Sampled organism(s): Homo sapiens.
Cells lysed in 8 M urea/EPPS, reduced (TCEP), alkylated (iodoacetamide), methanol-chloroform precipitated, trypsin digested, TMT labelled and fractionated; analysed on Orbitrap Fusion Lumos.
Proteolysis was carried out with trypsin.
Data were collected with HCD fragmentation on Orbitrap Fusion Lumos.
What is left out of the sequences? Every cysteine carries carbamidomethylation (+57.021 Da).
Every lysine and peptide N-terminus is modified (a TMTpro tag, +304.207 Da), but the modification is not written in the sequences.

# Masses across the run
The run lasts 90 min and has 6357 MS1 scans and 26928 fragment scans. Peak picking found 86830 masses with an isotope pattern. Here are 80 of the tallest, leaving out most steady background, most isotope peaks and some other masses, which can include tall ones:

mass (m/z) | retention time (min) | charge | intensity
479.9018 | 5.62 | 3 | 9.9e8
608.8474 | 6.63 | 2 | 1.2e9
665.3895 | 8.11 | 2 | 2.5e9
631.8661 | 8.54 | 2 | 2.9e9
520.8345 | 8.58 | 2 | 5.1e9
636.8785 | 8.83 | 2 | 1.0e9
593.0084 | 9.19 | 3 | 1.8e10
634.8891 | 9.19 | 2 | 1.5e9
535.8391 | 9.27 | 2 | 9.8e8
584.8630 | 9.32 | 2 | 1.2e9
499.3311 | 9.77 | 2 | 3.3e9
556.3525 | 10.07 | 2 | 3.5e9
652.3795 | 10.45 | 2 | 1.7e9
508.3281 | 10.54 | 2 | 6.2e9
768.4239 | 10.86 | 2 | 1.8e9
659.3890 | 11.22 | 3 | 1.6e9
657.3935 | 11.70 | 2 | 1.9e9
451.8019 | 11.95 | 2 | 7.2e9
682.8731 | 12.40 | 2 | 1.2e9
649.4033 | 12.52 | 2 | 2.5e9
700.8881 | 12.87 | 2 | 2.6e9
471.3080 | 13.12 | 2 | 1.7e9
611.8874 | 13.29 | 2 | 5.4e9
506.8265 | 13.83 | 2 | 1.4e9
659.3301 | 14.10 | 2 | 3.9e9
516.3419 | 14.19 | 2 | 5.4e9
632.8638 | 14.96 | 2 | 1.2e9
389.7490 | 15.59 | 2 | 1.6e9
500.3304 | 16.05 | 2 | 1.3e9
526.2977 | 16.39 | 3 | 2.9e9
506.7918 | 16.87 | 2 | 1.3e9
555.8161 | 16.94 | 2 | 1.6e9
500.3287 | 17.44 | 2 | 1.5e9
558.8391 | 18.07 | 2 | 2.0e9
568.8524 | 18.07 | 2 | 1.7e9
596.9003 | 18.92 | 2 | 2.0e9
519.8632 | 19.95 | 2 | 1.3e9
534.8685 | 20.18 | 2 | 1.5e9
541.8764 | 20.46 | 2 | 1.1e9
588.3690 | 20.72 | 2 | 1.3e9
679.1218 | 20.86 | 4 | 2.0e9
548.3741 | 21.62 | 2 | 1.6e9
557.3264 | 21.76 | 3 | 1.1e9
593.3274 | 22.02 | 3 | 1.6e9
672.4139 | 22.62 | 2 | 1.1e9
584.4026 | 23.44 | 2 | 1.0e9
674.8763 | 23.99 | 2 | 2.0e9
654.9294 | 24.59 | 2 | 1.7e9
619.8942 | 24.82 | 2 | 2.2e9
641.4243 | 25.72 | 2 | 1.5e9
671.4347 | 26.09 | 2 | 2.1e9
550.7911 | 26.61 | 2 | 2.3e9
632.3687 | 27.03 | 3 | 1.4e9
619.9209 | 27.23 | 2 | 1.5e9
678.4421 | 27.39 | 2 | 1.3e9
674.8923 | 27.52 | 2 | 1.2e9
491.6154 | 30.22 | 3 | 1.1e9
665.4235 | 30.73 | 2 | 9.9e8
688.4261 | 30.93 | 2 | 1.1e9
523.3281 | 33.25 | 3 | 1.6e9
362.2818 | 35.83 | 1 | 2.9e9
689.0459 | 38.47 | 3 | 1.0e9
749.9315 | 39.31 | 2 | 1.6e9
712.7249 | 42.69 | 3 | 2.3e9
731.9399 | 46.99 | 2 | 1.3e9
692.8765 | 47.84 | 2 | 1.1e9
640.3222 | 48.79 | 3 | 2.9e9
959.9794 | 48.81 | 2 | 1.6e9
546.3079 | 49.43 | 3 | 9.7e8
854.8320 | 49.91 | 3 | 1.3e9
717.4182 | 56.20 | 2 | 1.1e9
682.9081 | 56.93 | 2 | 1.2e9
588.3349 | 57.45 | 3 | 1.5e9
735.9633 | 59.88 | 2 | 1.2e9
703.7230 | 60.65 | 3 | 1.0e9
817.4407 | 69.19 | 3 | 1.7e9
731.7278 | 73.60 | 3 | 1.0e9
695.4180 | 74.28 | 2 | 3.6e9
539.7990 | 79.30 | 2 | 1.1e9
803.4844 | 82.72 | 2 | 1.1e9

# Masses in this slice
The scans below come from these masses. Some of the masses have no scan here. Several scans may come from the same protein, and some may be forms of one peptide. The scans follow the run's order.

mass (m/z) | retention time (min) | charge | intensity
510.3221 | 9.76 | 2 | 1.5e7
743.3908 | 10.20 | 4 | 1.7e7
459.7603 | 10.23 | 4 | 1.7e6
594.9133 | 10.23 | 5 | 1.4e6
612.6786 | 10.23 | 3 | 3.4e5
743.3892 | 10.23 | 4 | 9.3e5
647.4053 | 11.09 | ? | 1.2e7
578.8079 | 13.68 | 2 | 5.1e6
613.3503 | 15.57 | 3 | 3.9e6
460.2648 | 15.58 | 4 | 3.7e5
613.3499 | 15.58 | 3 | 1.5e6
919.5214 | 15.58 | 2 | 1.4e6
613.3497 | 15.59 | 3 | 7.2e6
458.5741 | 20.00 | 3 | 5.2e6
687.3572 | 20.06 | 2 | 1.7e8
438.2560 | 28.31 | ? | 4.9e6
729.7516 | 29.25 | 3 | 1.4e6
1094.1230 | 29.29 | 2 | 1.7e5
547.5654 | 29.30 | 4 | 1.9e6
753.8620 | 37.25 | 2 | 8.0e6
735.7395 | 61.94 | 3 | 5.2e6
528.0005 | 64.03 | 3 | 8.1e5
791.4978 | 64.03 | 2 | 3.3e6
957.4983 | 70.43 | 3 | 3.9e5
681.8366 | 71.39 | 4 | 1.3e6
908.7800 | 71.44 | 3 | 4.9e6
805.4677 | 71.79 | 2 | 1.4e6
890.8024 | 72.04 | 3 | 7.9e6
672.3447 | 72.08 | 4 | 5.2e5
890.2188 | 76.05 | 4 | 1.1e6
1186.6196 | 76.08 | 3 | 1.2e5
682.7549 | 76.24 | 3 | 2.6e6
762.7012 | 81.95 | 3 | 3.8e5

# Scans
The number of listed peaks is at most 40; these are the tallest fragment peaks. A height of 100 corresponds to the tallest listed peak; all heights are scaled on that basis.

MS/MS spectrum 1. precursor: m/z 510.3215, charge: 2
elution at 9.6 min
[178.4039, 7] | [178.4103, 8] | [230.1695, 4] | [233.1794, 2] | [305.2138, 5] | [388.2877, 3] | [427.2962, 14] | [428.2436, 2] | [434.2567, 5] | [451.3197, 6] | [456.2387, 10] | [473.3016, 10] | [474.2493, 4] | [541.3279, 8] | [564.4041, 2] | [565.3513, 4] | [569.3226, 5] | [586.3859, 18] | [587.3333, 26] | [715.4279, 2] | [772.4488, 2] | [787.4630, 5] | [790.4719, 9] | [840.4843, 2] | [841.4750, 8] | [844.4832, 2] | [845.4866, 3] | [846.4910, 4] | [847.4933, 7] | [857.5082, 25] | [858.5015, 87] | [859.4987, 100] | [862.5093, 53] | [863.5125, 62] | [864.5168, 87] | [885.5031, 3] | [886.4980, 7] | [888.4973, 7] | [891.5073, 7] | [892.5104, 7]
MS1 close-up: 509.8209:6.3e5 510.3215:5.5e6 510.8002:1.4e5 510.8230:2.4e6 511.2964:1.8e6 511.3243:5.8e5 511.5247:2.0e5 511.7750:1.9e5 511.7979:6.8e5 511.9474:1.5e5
Plausible peptides: no confident match

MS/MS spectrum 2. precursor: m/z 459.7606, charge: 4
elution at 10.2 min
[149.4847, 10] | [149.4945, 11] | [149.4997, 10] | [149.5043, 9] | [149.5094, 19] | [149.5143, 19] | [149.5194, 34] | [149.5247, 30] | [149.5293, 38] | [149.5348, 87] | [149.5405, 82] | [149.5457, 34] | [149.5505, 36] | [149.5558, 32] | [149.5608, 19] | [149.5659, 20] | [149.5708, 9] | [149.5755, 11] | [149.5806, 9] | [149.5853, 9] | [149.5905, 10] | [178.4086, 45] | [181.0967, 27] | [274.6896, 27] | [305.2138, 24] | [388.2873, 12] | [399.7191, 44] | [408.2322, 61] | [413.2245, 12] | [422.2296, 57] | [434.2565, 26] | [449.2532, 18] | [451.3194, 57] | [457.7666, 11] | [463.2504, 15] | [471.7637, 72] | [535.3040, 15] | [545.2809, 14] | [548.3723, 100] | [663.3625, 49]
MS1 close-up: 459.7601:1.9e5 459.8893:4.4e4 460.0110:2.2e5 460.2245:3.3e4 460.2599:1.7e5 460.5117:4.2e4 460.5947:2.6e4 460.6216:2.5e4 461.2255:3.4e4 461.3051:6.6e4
Plausible peptides:
1) ETQT[Dehydrated]PVM[Oxidation]AQPK, probability 0.85
Peak identities:
548.3723  y2
451.3194  y1
663.3625  b3
274.6896  y2^2
434.2565  b1
305.2138  cleaved tag
535.3040  b2

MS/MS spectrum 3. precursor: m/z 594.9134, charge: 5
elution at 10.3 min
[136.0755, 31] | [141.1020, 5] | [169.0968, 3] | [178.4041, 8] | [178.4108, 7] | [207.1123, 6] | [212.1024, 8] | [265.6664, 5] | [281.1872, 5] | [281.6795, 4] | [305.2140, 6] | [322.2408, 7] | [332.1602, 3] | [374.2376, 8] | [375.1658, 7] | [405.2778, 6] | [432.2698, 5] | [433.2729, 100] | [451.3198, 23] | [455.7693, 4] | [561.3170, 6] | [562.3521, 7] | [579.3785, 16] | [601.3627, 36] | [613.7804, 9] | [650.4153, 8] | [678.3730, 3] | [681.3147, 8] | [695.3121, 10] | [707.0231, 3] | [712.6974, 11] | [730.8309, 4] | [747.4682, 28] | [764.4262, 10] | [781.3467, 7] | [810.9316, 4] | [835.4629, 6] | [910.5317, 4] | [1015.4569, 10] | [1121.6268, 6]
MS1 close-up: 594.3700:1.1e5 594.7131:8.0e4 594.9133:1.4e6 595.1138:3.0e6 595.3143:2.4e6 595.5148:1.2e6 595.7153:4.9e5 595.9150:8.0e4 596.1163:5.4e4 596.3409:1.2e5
Plausible peptides:
1) QPAYAPTTTDHQPHPNYPAQK, probability 0.99
Peak identities:
433.2729  b1
601.3627  b3
136.0755  Y immonium
747.4682  y4
451.3198  y1
579.3785  y2
712.6974  y16^3
764.4262  b4
212.1024  int PN
650.4153  y3
374.2376  y4^2
562.3521  y2-17
375.1658  int PNY
835.4629  b5
561.3170  y7^2
305.2140  cleaved tag
1121.6268  y7
405.2778  a1
141.1020  int PA-28
281.6795  y2-17^2
910.5317  y5
810.9316  y11^2
455.7693  y5^2
332.1602  int PAY
169.0968  int PA
678.3730  y9^2

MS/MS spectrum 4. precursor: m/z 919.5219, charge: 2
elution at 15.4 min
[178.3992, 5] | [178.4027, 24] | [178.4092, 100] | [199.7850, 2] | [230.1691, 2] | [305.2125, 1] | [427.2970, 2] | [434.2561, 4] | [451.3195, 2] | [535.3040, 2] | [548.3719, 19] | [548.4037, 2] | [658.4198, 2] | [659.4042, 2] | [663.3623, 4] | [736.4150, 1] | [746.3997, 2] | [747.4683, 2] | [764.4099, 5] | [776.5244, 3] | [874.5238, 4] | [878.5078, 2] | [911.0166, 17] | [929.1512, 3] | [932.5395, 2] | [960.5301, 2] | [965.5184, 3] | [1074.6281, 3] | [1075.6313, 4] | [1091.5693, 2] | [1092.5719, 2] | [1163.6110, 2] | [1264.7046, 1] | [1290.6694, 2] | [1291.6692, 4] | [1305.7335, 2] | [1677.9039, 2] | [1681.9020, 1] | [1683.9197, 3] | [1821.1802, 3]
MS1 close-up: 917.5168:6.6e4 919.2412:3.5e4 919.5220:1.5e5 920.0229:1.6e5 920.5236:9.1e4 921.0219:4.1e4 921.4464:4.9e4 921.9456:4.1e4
Against scan 2, this peptide measures about 2.02 Da heavier. The peaks in common include scan 2's b1, b2, b3, y1 and y2.
Plausible peptides:
1) ETQTPVMAQPK, probability 0.99
Peak identities:
548.3719  y2
764.4099  b4
434.2561  b1
663.3623  b3
1075.6313  y7 13C
1074.6281  y7
747.4683  y4
1092.5719  b7 13C
960.5301  b6
535.3040  b2
878.5078  y5
659.4042  y3-17
932.5395  a6
1091.5693  b7
746.3997  b4-18
658.4198  y3-18
1290.6694  b9
451.3195  y1
736.4150  a4
305.2125  cleaved tag

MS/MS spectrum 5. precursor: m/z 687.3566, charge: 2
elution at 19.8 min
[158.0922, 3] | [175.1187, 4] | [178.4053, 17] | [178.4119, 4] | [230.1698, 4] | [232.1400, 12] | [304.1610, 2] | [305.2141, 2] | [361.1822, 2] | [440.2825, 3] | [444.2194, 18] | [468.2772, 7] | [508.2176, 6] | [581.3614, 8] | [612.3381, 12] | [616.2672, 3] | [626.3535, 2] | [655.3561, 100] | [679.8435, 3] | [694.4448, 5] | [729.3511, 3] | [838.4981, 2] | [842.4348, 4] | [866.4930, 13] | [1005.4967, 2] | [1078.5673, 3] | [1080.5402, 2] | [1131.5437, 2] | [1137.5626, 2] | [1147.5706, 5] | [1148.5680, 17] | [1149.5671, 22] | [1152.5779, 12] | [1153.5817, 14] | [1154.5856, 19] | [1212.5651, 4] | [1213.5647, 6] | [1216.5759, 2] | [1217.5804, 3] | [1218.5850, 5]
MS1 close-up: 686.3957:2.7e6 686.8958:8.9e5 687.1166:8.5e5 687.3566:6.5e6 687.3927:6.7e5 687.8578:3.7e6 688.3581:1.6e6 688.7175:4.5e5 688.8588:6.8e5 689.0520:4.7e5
Plausible peptides:
1) YLLGDM[Oxidation]EGR, probability 0.99
Peak identities:
655.3561  precursor-64^2
444.2194  y4-64
866.4930  b5
232.1400  y2
581.3614  b2
468.2772  b1
508.2176  y4
694.4448  b3
842.4348  y8-64
175.1187  y1
440.2825  a1
158.0922  y1-17
1078.5673  b7-64
616.2672  y6-64
729.3511  y7-64
838.4981  a5
305.2141  cleaved tag
361.1822  y3

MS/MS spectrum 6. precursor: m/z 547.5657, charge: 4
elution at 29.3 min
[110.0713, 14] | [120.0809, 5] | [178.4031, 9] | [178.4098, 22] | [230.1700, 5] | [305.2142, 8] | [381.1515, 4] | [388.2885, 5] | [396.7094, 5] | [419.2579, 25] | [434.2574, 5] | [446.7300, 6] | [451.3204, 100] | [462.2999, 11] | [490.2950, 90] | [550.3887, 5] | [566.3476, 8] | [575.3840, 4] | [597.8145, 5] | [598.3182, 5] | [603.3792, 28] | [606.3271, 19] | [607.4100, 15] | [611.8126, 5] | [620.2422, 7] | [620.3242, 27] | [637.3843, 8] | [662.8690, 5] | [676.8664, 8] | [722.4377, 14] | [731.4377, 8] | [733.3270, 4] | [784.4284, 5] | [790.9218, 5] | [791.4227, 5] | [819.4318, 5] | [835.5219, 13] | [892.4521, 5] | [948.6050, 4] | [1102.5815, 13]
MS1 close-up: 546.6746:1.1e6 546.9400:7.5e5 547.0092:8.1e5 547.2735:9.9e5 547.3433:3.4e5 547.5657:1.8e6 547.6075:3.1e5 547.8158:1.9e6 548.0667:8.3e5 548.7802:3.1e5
Plausible peptides:
1) NALQQENHIIDGVK, probability 0.99
Peak identities:
451.3204  y1
490.2950  b2
603.3792  b3
620.3242  b8^2
419.2579  b1
607.4100  y3
110.0713  H immonium
722.4377  y4
835.5219  y5
1102.5815  b7
462.2999  a2
305.2142  cleaved tag
676.8664  b9^2
731.4377  b4
550.3887  y2
611.8126  b8-17^2
791.4227  b11^2 13C
819.4318  b12^2
784.4284  y11-17^2
790.9218  b11^2
948.6050  y6
381.1515  int ENH
575.3840  a3

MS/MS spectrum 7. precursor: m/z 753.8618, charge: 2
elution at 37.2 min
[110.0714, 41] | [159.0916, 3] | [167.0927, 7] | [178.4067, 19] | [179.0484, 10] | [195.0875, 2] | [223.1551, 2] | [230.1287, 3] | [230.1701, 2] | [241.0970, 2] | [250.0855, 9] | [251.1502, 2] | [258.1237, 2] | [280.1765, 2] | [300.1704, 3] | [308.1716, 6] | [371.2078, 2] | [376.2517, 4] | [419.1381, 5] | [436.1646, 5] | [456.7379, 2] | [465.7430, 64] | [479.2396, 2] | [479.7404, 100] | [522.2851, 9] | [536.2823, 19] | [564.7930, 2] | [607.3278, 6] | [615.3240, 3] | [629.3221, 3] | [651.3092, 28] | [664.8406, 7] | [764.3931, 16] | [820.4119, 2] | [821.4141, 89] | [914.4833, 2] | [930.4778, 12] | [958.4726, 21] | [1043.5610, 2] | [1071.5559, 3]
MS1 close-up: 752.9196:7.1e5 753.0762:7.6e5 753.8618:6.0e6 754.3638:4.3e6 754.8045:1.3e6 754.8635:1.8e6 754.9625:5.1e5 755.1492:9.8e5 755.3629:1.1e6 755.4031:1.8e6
Plausible peptides:
1) ACDLGHIWAC, probability 0.99
Peak identities:
479.7404  b6^2
821.4141  b5
110.0714  H immonium
651.3092  b3
958.4726  b6
536.2823  b2
764.3931  b4
930.4778  a6
179.0484  y1
250.0855  y2
664.8406  b9^2
167.0927  int GH-28
308.1716  int LGH
436.1646  y3
376.2517  b1
629.3221  b8^2
1071.5559  b7
300.1704  int IW
159.0916  W immonium
230.1287  int WA-28
223.1551  int HI-28
258.1237  int WA
251.1502  int HI
195.0875  int GH
1043.5610  a7
371.2078  int IWA

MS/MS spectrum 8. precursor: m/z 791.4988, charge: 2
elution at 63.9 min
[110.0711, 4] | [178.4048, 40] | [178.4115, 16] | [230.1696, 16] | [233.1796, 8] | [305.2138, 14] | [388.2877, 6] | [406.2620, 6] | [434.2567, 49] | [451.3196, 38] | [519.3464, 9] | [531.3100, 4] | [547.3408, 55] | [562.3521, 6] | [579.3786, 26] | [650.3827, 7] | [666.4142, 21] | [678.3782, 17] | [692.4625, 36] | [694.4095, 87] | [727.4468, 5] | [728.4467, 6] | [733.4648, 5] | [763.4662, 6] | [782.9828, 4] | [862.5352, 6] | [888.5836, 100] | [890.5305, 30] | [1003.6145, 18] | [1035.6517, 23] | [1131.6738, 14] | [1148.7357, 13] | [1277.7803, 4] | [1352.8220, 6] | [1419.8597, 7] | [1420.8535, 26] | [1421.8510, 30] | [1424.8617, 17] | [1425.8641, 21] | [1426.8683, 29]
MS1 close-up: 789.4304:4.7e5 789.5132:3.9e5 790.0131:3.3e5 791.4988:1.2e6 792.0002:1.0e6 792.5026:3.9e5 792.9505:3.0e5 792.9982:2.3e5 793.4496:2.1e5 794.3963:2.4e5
Plausible peptides:
1) ELFPVLQK, probability 0.99
Peak identities:
888.5836  y5
694.4095  b3
547.3408  b2
434.2567  b1
451.3196  y1
692.4625  y3
890.5305  b5
579.3786  y2
1035.6517  y6
666.4142  a3
1003.6145  b6
305.2138  cleaved tag
1131.6738  b7
1148.7357  y7
519.3464  a2
862.5352  a5
406.2620  a1
562.3521  y2-17
782.9828  precursor-17^2

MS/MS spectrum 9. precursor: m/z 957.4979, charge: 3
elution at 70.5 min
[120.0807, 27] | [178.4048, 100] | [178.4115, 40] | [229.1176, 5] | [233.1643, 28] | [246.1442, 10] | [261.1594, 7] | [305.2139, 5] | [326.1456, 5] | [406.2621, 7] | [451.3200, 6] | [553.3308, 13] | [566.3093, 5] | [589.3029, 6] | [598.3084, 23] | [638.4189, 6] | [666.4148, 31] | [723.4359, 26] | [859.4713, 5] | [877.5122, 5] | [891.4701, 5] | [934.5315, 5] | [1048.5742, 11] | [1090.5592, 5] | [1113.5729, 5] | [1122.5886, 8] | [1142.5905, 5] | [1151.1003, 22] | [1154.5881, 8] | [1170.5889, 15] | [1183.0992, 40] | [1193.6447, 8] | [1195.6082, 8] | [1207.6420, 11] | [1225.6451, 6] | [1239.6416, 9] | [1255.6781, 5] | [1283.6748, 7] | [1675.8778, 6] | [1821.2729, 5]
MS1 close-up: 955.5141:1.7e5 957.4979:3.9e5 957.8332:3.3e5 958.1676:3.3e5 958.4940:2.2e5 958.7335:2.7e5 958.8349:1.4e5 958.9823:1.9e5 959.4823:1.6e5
Plausible peptides:
1) TFIGPGGNM[Oxidation]PGYLRPETAQGIFLN, probability 0.99
Peak identities:
1183.0992  b20^2
666.4148  b3
233.1643  int FI-28
120.0807  F immonium
723.4359  b4
553.3308  b2
1048.5742  b8
246.1442  y2
1239.6416  b21^2
1154.5881  b19^2
1195.6082  b9
406.2621  b1
261.1594  int FI
638.4189  a3
1675.8778  y15
326.1456  int PGGN
1090.5592  b18^2
891.4701  b14^2
229.1176  y2-17
305.2139  cleaved tag
934.5315  b7
877.5122  b6

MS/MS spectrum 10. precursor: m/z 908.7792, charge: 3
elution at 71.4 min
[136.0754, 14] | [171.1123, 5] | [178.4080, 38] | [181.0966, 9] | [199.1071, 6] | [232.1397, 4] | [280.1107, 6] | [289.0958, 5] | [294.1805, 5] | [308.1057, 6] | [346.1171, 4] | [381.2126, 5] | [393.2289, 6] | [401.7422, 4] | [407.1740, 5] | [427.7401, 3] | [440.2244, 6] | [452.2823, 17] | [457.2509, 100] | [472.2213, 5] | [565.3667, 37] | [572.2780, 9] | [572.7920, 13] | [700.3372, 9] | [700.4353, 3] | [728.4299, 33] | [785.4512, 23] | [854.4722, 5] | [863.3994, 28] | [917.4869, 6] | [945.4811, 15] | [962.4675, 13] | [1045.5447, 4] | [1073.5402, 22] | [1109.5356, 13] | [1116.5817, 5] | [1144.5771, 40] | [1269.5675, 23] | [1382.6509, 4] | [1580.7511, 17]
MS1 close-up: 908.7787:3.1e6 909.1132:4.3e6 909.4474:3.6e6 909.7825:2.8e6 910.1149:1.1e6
Plausible peptides:
1) FLYGCQAPTICFVYQDPQGR, probability 0.99
Peak identities:
457.2509  y4
1144.5771  b7
565.3667  b2
728.4299  b3
863.3994  y7
785.4512  b4
1269.5675  y10
1073.5402  b6
1580.7511  y13
452.2823  b1
945.4811  b5
136.0754  Y immonium
1109.5356  y9
962.4675  y8
572.2780  y5
181.0966  int PT-18
700.3372  y6
280.1107  int CF-28
440.2244  y4-17
308.1057  int CF
199.1071  int PT
917.4869  a5
171.1123  int PT-28
289.0958  int CQ
407.1740  int CFV
472.2213  int PTIC
1116.5817  a7
346.1171  int GCQ
1382.6509  y11
232.1397  y2
1045.5447  a6
700.4353  a3

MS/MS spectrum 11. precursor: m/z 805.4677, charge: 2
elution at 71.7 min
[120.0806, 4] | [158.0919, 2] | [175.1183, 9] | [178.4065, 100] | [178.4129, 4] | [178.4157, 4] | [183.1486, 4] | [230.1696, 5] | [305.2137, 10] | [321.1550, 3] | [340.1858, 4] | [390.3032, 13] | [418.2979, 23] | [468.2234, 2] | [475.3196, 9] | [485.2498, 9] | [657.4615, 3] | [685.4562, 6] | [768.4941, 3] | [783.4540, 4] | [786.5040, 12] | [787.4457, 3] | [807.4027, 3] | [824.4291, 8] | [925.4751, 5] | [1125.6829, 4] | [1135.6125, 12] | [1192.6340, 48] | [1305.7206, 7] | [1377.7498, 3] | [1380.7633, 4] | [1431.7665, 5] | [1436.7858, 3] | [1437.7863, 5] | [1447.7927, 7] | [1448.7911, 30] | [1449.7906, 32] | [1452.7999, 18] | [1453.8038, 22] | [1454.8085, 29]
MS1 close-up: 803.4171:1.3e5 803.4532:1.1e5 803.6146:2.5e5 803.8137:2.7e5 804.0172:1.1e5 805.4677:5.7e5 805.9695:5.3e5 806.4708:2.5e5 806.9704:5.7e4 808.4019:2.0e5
Plausible peptides:
1) IGPITPLEFYR, probability 0.99
Peak identities:
1192.6340  y10
418.2979  b1
390.3032  a1
786.5040  b5
1135.6125  y9
305.2137  cleaved tag
175.1183  y1
485.2498  y3
475.3196  b2
824.4291  y6
685.4562  b4
925.4751  y7
340.1858  int PLE
120.0806  F immonium
1125.6829  b8
807.4027  y6-17
768.4941  b5-18
657.4615  a4
321.1550  y2-17
158.0919  y1-17
468.2234  y3-17

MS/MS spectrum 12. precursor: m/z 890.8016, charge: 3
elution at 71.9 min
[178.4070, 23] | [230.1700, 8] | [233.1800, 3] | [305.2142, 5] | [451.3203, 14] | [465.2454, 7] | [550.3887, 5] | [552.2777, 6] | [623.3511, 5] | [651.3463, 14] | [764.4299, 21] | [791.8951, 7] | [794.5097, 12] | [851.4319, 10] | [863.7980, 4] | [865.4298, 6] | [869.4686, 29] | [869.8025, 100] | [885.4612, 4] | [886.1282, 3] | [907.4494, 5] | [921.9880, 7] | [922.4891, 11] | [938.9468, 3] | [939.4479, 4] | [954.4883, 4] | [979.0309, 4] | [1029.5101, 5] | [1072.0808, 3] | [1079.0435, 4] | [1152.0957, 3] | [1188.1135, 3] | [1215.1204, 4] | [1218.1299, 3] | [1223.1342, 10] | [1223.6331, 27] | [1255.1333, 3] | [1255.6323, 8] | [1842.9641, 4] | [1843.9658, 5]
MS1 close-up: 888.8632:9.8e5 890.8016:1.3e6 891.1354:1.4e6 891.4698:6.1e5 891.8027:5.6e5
Plausible peptides:
1) CSVLPLSQNQEFM[Oxidation]PFVK with a sodium ion in place of a proton (+21.982 Da) (unlocalised), probability 0.40
Peak identities:
869.4686  precursor-64^3
764.4299  b4
451.3203  y1
651.3463  b3
794.5097  y4
465.2454  b1
552.2777  b2
1843.9658  y13-64 13C
550.3887  y2
623.3511  a3
305.2142  cleaved tag
1842.9641  y13-64

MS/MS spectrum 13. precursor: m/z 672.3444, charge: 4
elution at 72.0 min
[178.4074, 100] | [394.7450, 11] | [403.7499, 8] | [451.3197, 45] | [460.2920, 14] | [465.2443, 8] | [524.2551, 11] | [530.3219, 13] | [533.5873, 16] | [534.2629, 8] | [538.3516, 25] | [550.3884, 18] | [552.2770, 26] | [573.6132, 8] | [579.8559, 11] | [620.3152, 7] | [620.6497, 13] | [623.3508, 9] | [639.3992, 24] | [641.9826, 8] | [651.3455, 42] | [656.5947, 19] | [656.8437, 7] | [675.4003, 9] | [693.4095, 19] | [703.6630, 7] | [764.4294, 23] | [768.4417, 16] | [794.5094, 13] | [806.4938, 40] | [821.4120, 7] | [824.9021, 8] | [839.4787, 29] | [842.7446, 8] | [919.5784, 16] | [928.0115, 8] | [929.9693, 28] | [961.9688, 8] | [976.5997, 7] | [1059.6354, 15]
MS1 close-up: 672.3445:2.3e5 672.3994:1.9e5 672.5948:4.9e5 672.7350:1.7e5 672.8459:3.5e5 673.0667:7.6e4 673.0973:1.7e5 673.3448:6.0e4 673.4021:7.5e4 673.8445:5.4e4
Plausible peptides:
1) CSVLPLSQNQEFM[Oxidation]PFVK with a calcium ion in place of two protons (+37.947 Da); the site is not settled, probability 0.40
Peak identities:
451.3197  y1
651.3455  b3
929.9693  y13-64^2
552.2770  b2
764.4294  b4
550.3884  y2
794.5094  y4
623.3508  a3
534.2629  b2-18
961.9688  y13^2
465.2443  b1

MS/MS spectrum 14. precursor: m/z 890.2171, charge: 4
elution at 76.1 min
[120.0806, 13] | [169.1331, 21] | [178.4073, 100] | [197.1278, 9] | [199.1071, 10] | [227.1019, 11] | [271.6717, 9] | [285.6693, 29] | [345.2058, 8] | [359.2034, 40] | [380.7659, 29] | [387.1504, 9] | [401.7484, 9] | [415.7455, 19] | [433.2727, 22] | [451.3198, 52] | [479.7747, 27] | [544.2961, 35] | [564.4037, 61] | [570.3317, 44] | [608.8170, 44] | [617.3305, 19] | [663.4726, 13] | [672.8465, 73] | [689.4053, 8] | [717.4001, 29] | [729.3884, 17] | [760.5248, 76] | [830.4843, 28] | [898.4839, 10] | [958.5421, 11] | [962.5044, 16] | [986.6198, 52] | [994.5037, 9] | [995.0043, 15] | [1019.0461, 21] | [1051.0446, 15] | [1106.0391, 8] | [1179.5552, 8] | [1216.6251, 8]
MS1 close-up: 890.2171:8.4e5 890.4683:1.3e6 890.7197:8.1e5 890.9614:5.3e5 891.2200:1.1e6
Plausible peptides:
1) QHFIQEEQILEIDCTM[Oxidation]LTPEPVLK plus a sodium ion in place of a proton (+21.982 Da), site not determined, probability 0.90
Peak identities:
760.5248  y4
672.8465  b8^2
564.4037  y2
451.3198  y1
986.6198  y6
608.8170  b7^2
570.3317  b2
359.2034  b3^2
544.2961  b6^2
285.6693  b2^2
717.4001  b3
380.7659  y4^2
830.4843  b4
479.7747  b5^2
433.2727  b1
1019.0461  y15-64^2
169.1331  int PV-28
415.7455  b4^2
729.3884  b9^2
962.5044  y14-64^2
995.0043  y14^2 13C
1051.0446  y15^2
120.0806  F immonium
663.4726  y3
958.5421  b5
227.1019  int PE
199.1071  int TP
898.4839  b12-17^2
994.5037  y14^2
197.1278  int PV
387.1504  int QEE
1179.5552  b16^2
1106.0391  b15^2
1216.6251  b7
689.4053  a3

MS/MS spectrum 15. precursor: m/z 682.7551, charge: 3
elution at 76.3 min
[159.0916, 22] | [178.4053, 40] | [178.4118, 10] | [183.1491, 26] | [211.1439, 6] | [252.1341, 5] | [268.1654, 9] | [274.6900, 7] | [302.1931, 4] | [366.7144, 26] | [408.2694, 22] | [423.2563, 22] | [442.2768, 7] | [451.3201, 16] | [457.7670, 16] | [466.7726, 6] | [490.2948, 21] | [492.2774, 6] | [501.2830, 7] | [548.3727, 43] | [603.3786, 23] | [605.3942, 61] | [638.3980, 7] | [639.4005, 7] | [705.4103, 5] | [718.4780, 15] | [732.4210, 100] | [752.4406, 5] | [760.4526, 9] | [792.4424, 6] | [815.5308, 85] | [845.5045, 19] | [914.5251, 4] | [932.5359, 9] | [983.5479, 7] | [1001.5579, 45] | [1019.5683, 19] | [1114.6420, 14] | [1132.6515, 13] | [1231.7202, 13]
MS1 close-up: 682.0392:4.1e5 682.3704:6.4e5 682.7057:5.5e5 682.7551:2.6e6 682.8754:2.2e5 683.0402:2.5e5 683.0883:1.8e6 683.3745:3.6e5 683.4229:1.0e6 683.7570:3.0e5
Plausible peptides:
1) GQLEISSLVPLGPK, probability 0.99
Peak identities:
732.4210  b4
815.5308  y5
605.3942  y3
1001.5579  b7-18
548.3727  y2
183.1491  int PL-28
603.3786  b3
408.2694  y5^2
490.2948  b2
1019.5683  b7
845.5045  b5
451.3201  y1
718.4780  y4
1114.6420  b8-18
1132.6515  b8
1231.7202  b9
268.1654  int PLG
932.5359  b6
274.6900  y2^2
211.1439  int PL
914.5251  b6-18

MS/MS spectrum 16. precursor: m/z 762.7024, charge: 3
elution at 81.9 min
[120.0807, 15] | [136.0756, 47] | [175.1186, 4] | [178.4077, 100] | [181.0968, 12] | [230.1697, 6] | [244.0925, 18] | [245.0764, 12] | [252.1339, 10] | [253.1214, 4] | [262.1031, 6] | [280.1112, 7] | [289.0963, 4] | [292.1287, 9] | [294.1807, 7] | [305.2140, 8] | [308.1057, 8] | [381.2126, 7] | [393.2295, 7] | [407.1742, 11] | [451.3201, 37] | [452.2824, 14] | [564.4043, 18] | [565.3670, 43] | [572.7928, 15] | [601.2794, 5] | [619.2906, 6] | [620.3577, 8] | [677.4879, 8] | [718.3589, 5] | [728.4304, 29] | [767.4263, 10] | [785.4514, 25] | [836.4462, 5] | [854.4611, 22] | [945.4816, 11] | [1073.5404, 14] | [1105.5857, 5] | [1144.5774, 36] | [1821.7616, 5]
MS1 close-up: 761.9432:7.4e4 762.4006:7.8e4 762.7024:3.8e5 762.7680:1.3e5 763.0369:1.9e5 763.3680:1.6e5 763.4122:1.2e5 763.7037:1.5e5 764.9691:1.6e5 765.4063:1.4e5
Against scan 10, this peptide measures about 438.23 Da lighter. Recurring here: scan 10's b1, b2, b3, b4, b5, b6 and b7. Shifted by that mass: scan 10's y6 to 262.1031 (y2 here).
Plausible peptides:
1) FLYGCQAPTICFVYQD, probability 0.99
Peak identities:
136.0756  Y immonium
565.3670  b2
1144.5774  b7
728.4304  b3
785.4514  b4
244.0925  y2-18
120.0807  F immonium
452.2824  b1
1073.5404  b6
245.0764  y2-17
945.4816  b5
407.1742  int CFV
292.1287  int YQ
308.1057  int CF
305.2140  cleaved tag
280.1112  int CF-28
619.2906  int PTICF
262.1031  y2
718.3589  int PTICFV
289.0963  int CQ

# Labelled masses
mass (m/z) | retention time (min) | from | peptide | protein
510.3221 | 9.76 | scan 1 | unknown | -
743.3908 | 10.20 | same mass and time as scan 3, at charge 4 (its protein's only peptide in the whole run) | QPAYAPTTTDHQPHPNYPAQK | ZMYND8 (or a close relative) (rests on one peptide)
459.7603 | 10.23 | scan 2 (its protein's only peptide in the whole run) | ETQT[Dehydrated]PVM[Oxidation]AQPK | DYNC1I2 (or a close relative) (rests on one peptide)
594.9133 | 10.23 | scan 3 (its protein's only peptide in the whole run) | QPAYAPTTTDHQPHPNYPAQK | ZMYND8 (or a close relative) (rests on one peptide)
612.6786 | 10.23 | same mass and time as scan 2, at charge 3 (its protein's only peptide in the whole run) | ETQT[Dehydrated]PVM[Oxidation]AQPK | DYNC1I2 (or a close relative) (rests on one peptide)
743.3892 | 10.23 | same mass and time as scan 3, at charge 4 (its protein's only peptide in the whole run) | QPAYAPTTTDHQPHPNYPAQK | ZMYND8 (or a close relative) (rests on one peptide)
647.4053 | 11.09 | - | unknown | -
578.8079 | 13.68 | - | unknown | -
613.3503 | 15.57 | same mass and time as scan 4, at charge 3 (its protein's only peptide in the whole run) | ETQTPVMAQPK | DYNC1I2 (or a close relative) (rests on one peptide)
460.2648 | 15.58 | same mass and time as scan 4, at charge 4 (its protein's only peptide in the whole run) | ETQTPVMAQPK | DYNC1I2 (or a close relative) (rests on one peptide)
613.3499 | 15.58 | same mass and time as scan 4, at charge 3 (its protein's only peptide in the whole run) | ETQTPVMAQPK | DYNC1I2 (or a close relative) (rests on one peptide)
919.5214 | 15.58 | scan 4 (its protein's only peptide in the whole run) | ETQTPVMAQPK | DYNC1I2 (or a close relative) (rests on one peptide)
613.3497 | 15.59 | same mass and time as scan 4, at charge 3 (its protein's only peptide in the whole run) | ETQTPVMAQPK | DYNC1I2 (or a close relative) (rests on one peptide)
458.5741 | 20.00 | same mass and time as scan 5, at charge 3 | YLLGDM[Oxidation]EGR | DDB1
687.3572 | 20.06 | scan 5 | YLLGDM[Oxidation]EGR | DDB1
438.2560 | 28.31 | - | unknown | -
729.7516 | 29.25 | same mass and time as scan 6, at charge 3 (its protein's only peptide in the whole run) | NALQQENHIIDGVK | SLIRP (rests on one peptide)
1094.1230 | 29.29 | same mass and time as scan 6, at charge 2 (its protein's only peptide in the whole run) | NALQQENHIIDGVK | SLIRP (rests on one peptide)
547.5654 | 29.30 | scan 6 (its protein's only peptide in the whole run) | NALQQENHIIDGVK | SLIRP (rests on one peptide)
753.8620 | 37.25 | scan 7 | ACDLGHIWAC | COA7
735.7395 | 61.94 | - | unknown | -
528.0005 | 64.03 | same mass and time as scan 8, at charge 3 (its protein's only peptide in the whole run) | ELFPVLQK | BRAT1 (rests on one peptide)
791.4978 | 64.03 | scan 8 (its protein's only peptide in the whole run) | ELFPVLQK | BRAT1 (rests on one peptide)
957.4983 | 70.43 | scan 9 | TFIGPGGNM[Oxidation]PGYLRPETAQGIFLN | GARS1
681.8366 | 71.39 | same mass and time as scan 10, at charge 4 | FLYGCQAPTICFVYQDPQGR | DDB1
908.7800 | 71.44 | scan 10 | FLYGCQAPTICFVYQDPQGR | DDB1
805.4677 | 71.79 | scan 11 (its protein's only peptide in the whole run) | IGPITPLEFYR | BLMH (rests on one peptide)
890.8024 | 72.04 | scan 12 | CSVLPLSQNQEFM[Oxidation]PFVK and a sodium ion in place of a proton (+21.982 Da), position not fixed by the fragments (only a guess) | GARS1, if the peptide is right
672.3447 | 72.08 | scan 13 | CSVLPLSQNQEFM[Oxidation]PFVK plus a calcium ion in place of two protons (+37.947 Da), site not determined (only a guess) | GARS1, if the peptide is right
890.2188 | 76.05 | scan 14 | QHFIQEEQILEIDCTM[Oxidation]LTPEPVLK, carrying a sodium ion in place of a proton (+21.982 Da) at an undetermined site | GARS1
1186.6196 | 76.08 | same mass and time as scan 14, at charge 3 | QHFIQEEQILEIDCTM[Oxidation]LTPEPVLK, carrying a sodium ion in place of a proton (+21.982 Da) at an undetermined site | GARS1
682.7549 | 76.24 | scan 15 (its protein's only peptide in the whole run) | GQLEISSLVPLGPK | ARHGEF10L (rests on one peptide)
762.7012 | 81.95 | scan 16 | FLYGCQAPTICFVYQD | DDB1

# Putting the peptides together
- Scans 5, 10 and 16: 3 peptides of DNA damage-binding protein 1 (DDB1, Q16531). These scans cover residues 169-188 and 271-279 of its 1140 residues.
- Scans 9 and 14: 2 peptides of Glycine--tRNA ligase (GARS1, P41250). These scans cover residues 167-190 and 284-307 of its 739 residues. Scans 12 and 13 may belong here too.